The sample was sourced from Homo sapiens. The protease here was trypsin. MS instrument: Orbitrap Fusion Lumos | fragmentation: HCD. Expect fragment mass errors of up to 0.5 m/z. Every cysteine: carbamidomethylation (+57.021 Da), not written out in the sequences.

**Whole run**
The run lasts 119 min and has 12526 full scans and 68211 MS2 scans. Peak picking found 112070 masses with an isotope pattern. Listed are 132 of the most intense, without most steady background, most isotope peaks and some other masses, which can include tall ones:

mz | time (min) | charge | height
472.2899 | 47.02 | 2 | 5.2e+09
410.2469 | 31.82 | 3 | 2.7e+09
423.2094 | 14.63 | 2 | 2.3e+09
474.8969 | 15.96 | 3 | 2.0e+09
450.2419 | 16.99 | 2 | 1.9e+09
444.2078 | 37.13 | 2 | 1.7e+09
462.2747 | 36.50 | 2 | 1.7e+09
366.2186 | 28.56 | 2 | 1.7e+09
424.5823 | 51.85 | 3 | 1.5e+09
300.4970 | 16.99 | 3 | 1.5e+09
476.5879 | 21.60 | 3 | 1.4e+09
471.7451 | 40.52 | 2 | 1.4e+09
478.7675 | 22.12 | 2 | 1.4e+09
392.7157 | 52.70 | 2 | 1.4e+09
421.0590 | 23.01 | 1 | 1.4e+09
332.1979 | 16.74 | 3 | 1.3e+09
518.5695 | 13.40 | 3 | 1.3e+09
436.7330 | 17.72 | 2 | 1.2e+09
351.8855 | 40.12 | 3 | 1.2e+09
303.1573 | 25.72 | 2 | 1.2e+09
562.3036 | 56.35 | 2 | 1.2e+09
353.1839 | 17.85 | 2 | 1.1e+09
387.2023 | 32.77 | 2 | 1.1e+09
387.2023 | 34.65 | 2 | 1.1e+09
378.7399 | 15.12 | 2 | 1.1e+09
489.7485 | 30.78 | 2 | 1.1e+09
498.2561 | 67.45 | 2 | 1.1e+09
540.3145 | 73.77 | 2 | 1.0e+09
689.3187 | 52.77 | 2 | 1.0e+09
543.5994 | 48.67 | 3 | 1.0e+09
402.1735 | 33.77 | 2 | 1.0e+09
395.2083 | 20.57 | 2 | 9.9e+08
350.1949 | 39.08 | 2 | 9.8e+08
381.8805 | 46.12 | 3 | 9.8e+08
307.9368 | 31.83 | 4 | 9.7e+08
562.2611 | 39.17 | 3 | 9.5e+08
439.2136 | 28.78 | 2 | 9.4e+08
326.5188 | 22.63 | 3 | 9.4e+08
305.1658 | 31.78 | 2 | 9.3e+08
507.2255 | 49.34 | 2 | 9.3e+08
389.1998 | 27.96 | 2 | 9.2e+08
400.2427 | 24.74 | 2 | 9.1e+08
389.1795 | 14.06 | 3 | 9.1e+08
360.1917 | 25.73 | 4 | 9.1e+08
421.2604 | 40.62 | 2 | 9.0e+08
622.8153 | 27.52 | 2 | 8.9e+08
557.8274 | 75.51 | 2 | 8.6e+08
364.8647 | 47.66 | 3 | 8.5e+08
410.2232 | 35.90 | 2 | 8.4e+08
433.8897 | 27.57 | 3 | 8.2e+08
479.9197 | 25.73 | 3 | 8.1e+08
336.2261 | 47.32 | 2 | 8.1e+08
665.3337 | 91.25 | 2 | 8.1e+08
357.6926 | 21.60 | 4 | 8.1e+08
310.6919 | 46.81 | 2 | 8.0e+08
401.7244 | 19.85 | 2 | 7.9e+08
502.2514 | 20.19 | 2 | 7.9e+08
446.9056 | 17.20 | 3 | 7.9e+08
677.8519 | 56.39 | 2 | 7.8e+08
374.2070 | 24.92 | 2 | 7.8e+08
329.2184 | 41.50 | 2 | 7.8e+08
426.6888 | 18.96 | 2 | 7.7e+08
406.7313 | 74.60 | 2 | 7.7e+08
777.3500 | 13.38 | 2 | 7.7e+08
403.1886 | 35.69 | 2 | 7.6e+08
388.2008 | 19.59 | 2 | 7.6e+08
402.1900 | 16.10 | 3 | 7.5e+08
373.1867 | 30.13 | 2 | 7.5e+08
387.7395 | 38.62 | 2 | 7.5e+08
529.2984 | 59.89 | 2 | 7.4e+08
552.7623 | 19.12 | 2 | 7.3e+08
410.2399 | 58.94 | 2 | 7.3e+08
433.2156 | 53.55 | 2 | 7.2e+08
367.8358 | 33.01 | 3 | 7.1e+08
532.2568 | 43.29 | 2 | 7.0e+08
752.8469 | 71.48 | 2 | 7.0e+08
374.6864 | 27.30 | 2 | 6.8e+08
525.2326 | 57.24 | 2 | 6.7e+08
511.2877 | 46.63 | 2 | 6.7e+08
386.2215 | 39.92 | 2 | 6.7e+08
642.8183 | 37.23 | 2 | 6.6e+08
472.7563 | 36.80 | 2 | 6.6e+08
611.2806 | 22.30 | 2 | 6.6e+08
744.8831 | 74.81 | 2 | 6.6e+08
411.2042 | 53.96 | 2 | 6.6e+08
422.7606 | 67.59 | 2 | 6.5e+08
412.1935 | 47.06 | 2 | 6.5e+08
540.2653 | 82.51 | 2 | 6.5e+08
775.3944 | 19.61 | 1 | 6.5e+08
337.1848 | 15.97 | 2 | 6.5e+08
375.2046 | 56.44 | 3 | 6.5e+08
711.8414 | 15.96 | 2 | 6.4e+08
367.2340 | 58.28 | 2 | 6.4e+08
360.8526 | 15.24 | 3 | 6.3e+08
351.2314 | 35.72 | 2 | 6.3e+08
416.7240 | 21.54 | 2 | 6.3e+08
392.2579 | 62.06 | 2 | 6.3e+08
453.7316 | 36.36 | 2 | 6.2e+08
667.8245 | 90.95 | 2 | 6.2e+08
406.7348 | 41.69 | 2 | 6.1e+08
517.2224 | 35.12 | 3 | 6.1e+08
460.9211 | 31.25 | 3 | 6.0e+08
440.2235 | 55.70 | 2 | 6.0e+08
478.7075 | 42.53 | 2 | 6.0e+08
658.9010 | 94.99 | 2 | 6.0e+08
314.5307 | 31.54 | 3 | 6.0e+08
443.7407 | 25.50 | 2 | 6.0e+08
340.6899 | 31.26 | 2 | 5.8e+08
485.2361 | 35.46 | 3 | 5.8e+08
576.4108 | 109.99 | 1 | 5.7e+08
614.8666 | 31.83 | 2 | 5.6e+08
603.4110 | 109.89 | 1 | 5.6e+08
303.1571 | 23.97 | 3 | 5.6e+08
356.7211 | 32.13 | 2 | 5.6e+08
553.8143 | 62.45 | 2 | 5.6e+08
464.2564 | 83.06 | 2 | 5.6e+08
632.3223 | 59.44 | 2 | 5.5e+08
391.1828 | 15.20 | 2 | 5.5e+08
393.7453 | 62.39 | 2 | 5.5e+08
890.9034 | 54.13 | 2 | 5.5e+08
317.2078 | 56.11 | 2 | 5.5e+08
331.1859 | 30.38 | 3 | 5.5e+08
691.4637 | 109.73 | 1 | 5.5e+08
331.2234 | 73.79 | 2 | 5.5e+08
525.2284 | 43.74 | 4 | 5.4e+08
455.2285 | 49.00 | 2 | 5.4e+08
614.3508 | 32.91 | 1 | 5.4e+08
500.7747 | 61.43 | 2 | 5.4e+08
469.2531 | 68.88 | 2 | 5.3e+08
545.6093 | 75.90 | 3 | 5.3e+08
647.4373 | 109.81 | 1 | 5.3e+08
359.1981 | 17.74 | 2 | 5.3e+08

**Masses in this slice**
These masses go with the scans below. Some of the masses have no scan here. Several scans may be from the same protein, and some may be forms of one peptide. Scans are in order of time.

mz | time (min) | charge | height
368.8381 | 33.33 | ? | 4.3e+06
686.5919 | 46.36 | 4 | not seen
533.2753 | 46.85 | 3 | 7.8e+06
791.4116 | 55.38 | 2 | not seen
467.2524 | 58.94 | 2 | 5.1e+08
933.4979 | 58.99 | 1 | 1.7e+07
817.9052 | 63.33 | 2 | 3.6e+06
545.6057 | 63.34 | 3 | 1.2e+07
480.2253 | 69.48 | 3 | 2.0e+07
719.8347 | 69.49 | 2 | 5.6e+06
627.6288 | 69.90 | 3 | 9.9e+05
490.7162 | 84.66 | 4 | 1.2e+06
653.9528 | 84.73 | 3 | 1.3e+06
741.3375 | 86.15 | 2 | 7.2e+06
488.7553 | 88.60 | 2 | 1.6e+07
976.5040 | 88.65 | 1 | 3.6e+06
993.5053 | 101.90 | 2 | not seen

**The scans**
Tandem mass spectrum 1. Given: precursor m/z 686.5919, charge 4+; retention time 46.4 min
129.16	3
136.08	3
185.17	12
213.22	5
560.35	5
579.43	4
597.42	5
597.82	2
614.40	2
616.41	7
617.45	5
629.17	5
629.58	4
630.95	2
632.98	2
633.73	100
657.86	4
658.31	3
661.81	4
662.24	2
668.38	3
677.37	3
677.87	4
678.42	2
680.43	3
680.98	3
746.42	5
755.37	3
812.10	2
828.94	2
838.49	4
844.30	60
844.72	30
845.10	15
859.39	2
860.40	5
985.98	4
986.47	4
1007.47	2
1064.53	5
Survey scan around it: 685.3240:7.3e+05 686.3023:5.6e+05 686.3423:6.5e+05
Leading candidate: VLPGMHHPIQMKPADSEKNNVEDR at M+1 (doubtful, 25%)
From: a variant or close relative of CUGBP Elav-like family member 1 (CELF1, Q92879), if the peptide is right
Fragment annotation:
y(6) 746.42
y(17)^2 985.98
y(22)^3 844.30
b(2) 213.22
a(2) 185.17

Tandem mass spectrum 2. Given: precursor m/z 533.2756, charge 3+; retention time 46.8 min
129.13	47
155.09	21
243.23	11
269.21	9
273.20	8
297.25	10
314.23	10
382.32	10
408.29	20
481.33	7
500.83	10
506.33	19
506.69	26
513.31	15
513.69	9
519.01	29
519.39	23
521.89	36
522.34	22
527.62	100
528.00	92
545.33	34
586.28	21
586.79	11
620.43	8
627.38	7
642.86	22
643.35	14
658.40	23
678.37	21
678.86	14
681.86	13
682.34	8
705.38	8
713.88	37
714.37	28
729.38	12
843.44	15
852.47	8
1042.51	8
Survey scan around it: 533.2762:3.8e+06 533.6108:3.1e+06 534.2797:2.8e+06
Leading candidate: (carb)-KAALEAQNALHNM(ox)K (tentative, 60%); K(carb)AALEAQNALHNM(ox)K (doubtful, 25%)
From: CUGBP Elav-like family member 1 (CELF1, Q92879)
Fragment annotation (top candidate):
y(3) 408.29
y(4) 545.33
y(4)^2 273.20
y(5) 658.40
y(6) 729.38
y(7) 843.44
y(9) 1042.51
y(9)^2 521.89
y(10)^2 586.28
y(11)^2 642.86
y(12)^2 678.37
y(13)^2 713.88
b(2) 243.23
b(3) 314.23
b(6) 627.38
y(1)-H2O 129.13
b(3)-NH3 297.25
b(8)-NH3 852.47

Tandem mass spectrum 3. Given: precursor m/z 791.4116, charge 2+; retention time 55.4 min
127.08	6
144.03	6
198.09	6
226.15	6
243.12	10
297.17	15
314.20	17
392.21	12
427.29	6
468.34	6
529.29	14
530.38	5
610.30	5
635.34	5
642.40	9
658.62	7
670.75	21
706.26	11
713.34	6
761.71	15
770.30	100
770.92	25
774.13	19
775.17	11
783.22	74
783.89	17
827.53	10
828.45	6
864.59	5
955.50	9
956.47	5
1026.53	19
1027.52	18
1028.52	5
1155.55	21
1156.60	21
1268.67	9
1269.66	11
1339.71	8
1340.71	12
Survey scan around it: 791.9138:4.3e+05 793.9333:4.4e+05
Leading candidate: (carb)-KAALEAQNALHNMK (fairly confident, 85%)
From: CUGBP Elav-like family member 1 (CELF1, Q92879)
Fragment annotation:
y(3) 392.21
y(4) 529.29
y(5) 642.40
y(6) 713.34
y(7) 827.53
y(8) 955.50
y(9) 1026.53
y(10) 1155.55
y(11) 1268.67
y(12) 1339.71
y(12)^2 670.75
y(13)^2 706.26
b(2) 243.12
b(3) 314.20
b(4) 427.29
b(2)-NH3 226.15
b(3)-NH3 297.17
b(6)-NH3 610.30
a(1) 144.03
y(4) isotope 530.38
y(7) isotope 828.45
y(8) isotope 956.47

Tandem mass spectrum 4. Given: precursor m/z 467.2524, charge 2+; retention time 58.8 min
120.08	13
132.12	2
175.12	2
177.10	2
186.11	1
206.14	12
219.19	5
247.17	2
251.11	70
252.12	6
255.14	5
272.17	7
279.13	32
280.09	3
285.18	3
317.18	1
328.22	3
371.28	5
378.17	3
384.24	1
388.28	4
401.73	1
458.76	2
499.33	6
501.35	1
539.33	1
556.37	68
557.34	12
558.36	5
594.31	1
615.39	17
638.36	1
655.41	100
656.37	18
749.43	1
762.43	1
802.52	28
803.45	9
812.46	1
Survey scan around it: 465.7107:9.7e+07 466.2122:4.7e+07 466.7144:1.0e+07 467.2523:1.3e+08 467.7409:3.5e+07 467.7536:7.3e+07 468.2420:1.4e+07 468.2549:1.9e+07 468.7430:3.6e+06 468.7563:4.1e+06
Leading candidate: MFVGQVPR (confident, 99%)
From: CUGBP Elav-like family member 1 (CELF1, Q92879)
Fragment annotation:
y(1) 175.12
y(2) 272.17
y(3) 371.28
y(4) 499.33
y(5) 556.37
y(6) 655.41
y(6)^2 328.22
y(7) 802.52
b(2) 279.13
b(3) 378.17
y(2)-NH3 255.14
a(2) 251.11
Imm-F 120.08
y(5) isotope 557.34
y(6) isotope 656.37
y(7) isotope 803.45

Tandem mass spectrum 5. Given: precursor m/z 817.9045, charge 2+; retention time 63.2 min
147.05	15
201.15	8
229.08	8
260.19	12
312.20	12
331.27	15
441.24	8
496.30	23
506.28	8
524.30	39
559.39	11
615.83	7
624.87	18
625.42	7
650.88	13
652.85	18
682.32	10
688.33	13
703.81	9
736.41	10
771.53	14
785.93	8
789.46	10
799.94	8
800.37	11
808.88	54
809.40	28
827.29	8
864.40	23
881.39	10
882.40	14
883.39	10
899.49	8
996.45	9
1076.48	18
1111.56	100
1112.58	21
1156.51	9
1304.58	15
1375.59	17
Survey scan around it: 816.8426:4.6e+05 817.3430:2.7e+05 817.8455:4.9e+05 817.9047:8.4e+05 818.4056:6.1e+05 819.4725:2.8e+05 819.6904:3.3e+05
Leading candidate: GTLDHPDQPDLDAIK (confident, 99%)
From: CUGBP Elav-like family member 1 (CELF1, Q92879)
Fragment annotation:
y(1) 147.05
y(2) 260.19
y(3) 331.27
y(5) 559.39
y(7) 771.53
y(8) 899.49
y(10) 1111.56
y(11)^2 624.87
y(12)^2 682.32
y(14)^2 789.46
b(5) 524.30
b(7) 736.41
b(8) 864.40
b(10) 1076.48
b(12) 1304.58
b(12)^2 652.85
b(13) 1375.59
b(13)^2 688.33
y(8)-H2O 881.39
y(8)-NH3 882.40
y(8)-H2O^2 441.24
y(9)-H2O 996.45
y(11)-H2O^2 615.83
b(5)-H2O 506.28
a(5) 496.30
p-H2O^2 808.88
y(8)-NH3 isotope 883.39
y(10) isotope 1112.58

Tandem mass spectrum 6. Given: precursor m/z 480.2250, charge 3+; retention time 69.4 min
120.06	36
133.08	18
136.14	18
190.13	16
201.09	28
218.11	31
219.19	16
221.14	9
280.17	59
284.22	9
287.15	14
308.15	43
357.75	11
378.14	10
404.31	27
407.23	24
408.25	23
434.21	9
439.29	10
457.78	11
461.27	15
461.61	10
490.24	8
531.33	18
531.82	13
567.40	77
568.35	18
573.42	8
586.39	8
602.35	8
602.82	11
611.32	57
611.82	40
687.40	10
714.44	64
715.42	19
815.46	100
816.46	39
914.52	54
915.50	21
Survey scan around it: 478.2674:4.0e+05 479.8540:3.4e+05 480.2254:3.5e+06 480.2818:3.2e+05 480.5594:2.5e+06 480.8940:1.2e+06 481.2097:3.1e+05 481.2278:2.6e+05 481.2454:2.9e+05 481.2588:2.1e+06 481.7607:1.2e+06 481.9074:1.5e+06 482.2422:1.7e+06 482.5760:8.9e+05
Leading candidate: GCCFVTFYTRK (confident, 99%)
From: CUGBP Elav-like family member 1 (CELF1, Q92879) (or a close relative)
Fragment annotation:
y(3) 404.31
y(4) 567.40
y(4)^2 284.22
y(5) 714.44
y(5)^2 357.75
y(6) 815.46
y(7) 914.52
y(7)^2 457.78
y(8)^2 531.33
y(9)^2 611.32
y(10)^3 461.27
b(2) 218.11
b(3) 378.14
y(9)-H2O^2 602.35
a(2) 190.13
Imm-F 120.06
Imm-Y 136.14
y(4) isotope 568.35
y(5) isotope 715.42
y(6) isotope 816.46
y(7) isotope 915.50

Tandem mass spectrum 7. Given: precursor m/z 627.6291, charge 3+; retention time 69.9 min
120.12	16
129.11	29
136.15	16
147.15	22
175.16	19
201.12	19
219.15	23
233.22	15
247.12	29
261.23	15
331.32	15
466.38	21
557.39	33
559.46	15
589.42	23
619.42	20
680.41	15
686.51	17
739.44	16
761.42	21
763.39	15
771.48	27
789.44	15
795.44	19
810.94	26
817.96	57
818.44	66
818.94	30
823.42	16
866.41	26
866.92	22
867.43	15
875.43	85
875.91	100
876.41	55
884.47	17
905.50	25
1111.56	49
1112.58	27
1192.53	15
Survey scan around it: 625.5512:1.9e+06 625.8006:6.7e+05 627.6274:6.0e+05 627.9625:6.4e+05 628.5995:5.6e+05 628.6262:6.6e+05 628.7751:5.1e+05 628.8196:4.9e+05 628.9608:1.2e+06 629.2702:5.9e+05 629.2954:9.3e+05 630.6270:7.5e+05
Against scan 5, the neutral mass is about 246.07 Da heavier. The peaks in common include scan 5's y(1), y(3), y(5), y(7), y(10) and y(14)^2.
Leading candidate: MN(deam)GTLDHPDQPDLDAIK (confident, 99%)
From: CUGBP Elav-like family member 1 (CELF1, Q92879)
Fragment annotation:
y(1) 147.15
y(3) 331.32
y(5) 559.46
y(7) 771.48
y(10) 1111.56
y(14)^2 789.44
y(15)^2 817.96
y(16)^2 875.91
b(2) 247.12
y(1)-H2O 129.11
y(16)-H2O^2 866.41
a(2) 219.15
y(10) isotope 1112.58

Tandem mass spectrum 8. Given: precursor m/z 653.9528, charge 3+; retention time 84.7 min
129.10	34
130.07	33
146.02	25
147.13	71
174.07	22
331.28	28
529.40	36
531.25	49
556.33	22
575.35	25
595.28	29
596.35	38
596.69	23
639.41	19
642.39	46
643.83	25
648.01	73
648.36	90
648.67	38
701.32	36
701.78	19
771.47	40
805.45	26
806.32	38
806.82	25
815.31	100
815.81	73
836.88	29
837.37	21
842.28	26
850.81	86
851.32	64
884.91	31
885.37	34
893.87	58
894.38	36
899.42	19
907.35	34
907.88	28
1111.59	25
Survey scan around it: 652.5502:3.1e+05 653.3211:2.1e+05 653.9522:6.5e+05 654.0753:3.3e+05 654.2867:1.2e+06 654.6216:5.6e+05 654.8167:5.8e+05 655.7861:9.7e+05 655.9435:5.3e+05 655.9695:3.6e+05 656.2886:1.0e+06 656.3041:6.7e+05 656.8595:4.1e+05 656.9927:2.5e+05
Against scan 7, this peptide measures about 78.97 Da heavier. Recurring here: that scan's y(1), y(3), y(7) and y(10).
Leading candidate: MNGT(ph)LDHPDQPDLDAIK (fairly confident, 85%)
From: CUGBP Elav-like family member 1 (CELF1, Q92879)
Fragment annotation:
y(1) 147.13
y(3) 331.28
y(7) 771.47
y(8) 899.42
y(10) 1111.59
y(10)^2 556.33
b(9)^2 531.25
b(11)^2 643.83
b(12)^2 701.32
b(14)^2 815.31
b(15)^2 850.81
b(16)^2 907.35
y(1)-H2O 129.10
b(15)-H2O^2 or b(15)-NH3^2 842.28
p-H2O^3 648.36

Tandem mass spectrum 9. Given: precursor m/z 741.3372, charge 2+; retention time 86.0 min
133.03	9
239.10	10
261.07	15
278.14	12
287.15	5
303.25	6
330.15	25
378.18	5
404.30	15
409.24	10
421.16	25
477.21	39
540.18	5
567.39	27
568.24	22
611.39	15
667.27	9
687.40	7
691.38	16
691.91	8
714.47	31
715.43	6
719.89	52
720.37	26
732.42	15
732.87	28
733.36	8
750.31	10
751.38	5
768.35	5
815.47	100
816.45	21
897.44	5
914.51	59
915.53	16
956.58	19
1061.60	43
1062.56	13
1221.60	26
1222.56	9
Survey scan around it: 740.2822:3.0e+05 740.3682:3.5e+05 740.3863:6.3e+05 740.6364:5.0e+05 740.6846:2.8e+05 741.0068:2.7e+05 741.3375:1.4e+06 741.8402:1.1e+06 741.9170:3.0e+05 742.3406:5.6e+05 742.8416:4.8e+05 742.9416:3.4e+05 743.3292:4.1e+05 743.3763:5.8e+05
Against scan 6, the neutral mass is about 43.01 Da heavier. Shared peaks include scan 6's y(3), y(4), y(5), y(6), y(7) and y(9)^2. Moved by the same mass: that scan's b(2) to 261.07, b(3) to 421.16.
Leading candidate: (carb)-GCCFVTFYTRK (fairly confident, 90%)
From: CUGBP Elav-like family member 1 (CELF1, Q92879) (or a close relative)
Fragment annotation:
y(2) 303.25
y(3) 404.30
y(4) 567.39
y(5) 714.47
y(6) 815.47
y(7) 914.51
y(8) 1061.60
y(9) 1221.60
y(9)^2 611.39
y(10)^2 691.38
b(2) 261.07
b(3) 421.16
b(4) 568.24
b(5) 667.27
b(6) 768.35
b(6)-H2O 750.31
a(4) 540.18
p-H2O^2 732.42
y(5) isotope 715.43
b(6)-H2O isotope 751.38
y(6) isotope 816.45
y(7) isotope 915.53
y(8) isotope 1062.56
y(9) isotope 1222.56

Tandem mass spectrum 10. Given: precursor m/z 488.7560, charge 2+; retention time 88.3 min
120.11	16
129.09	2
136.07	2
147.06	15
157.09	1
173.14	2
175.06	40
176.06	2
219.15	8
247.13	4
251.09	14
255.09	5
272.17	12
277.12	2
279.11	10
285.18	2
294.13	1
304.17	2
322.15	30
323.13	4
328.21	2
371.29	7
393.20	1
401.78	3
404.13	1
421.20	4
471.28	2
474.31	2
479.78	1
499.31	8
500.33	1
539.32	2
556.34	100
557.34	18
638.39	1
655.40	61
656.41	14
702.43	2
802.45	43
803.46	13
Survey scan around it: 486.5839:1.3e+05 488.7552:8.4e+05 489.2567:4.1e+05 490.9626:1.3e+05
Against scan 4, the neutral mass is about 43.01 Da heavier. Shared peaks include that scan's y(2), y(3), y(4), y(5), y(6) and y(7). Moved by the same mass: scan 4's b(2) to 322.15, b(3) to 421.20.
Leading candidate: (carb)-MFVGQVPR (fairly confident, 85%)
From: CUGBP Elav-like family member 1 (CELF1, Q92879)
Fragment annotation:
y(2) 272.17
y(3) 371.29
y(4) 499.31
y(5) 556.34
y(5)^2 279.11
y(6) 655.40
y(7) 802.45
y(7)^2 401.78
b(2) 322.15
b(3) 421.20
y(2)-NH3 255.09
y(5)-NH3 539.32
a(1) 147.06
a(2) 294.13
a(3) 393.20
b(1) or y(1) 175.06
Imm-F 120.11
y(4) isotope 500.33
y(5) isotope 557.34
y(6) isotope 656.41
y(7) isotope 803.46

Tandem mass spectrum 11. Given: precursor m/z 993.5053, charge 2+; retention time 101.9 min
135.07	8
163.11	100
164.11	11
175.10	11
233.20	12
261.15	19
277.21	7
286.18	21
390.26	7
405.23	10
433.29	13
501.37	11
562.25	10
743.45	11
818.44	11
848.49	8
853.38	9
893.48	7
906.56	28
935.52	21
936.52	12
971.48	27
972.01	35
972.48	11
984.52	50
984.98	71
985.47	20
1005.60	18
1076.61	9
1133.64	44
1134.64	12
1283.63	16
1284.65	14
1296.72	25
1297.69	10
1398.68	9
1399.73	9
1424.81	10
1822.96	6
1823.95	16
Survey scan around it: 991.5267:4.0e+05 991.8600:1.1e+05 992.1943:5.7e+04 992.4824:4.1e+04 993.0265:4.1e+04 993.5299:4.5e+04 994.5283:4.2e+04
Leading candidate: (carb)-ELFEQYGAVYEINVLR (fairly confident, 85%)
From: CUGBP Elav-like family member 1 (CELF1, Q92879)
Fragment annotation:
y(1) 175.10
y(4) 501.37
y(6) 743.45
y(7) 906.56
y(8) 1005.60
y(9) 1076.61
y(10) 1133.64
y(11) 1296.72
y(12) 1424.81
b(2) 286.18
b(3) 433.29
b(4) 562.25
b(6) 853.38
b(7)-NH3 893.48
a(3) 405.23
p-H2O^2 984.98
y(10) isotope 1134.64
y(11) isotope 1297.69

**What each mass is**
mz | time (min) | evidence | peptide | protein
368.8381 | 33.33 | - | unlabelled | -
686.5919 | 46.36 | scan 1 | VLPGMHHPIQMKPADSEKNNVEDR at M+1 (only a guess) | a variant or close relative of CELF1, if the peptide is right
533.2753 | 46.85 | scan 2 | (carb)-KAALEAQNALHNM(ox)K (site uncertain) | CELF1
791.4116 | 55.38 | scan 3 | (carb)-KAALEAQNALHNMK | CELF1
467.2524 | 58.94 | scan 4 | MFVGQVPR | CELF1
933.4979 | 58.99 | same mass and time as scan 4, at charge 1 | MFVGQVPR | CELF1
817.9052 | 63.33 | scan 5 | GTLDHPDQPDLDAIK | CELF1
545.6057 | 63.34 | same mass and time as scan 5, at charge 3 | GTLDHPDQPDLDAIK | CELF1
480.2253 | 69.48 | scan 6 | GCCFVTFYTRK | CELF1 (or a close relative)
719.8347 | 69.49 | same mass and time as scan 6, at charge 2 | GCCFVTFYTRK | CELF1 (or a close relative)
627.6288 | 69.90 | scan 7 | MN(deam)GTLDHPDQPDLDAIK | CELF1
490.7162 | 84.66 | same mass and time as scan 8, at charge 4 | MNGT(ph)LDHPDQPDLDAIK | CELF1
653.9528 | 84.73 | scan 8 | MNGT(ph)LDHPDQPDLDAIK | CELF1
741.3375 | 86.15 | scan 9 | (carb)-GCCFVTFYTRK | CELF1 (or a close relative)
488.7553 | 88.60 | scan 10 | (carb)-MFVGQVPR | CELF1
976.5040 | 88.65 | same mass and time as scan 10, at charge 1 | (carb)-MFVGQVPR | CELF1
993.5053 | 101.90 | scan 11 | (carb)-ELFEQYGAVYEINVLR | CELF1

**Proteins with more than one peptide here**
- Scans 2, 3, 4, 5, 6, 7, 8, 9, 10 and 11: 6 peptides of CUGBP Elav-like family member 1 (CELF1, Q92879). These scans cover residues 1-25, 34-49 and 60-83 of its 486 residues. 1 of the peptides could also come from a close relative. Scan 1 may belong here too.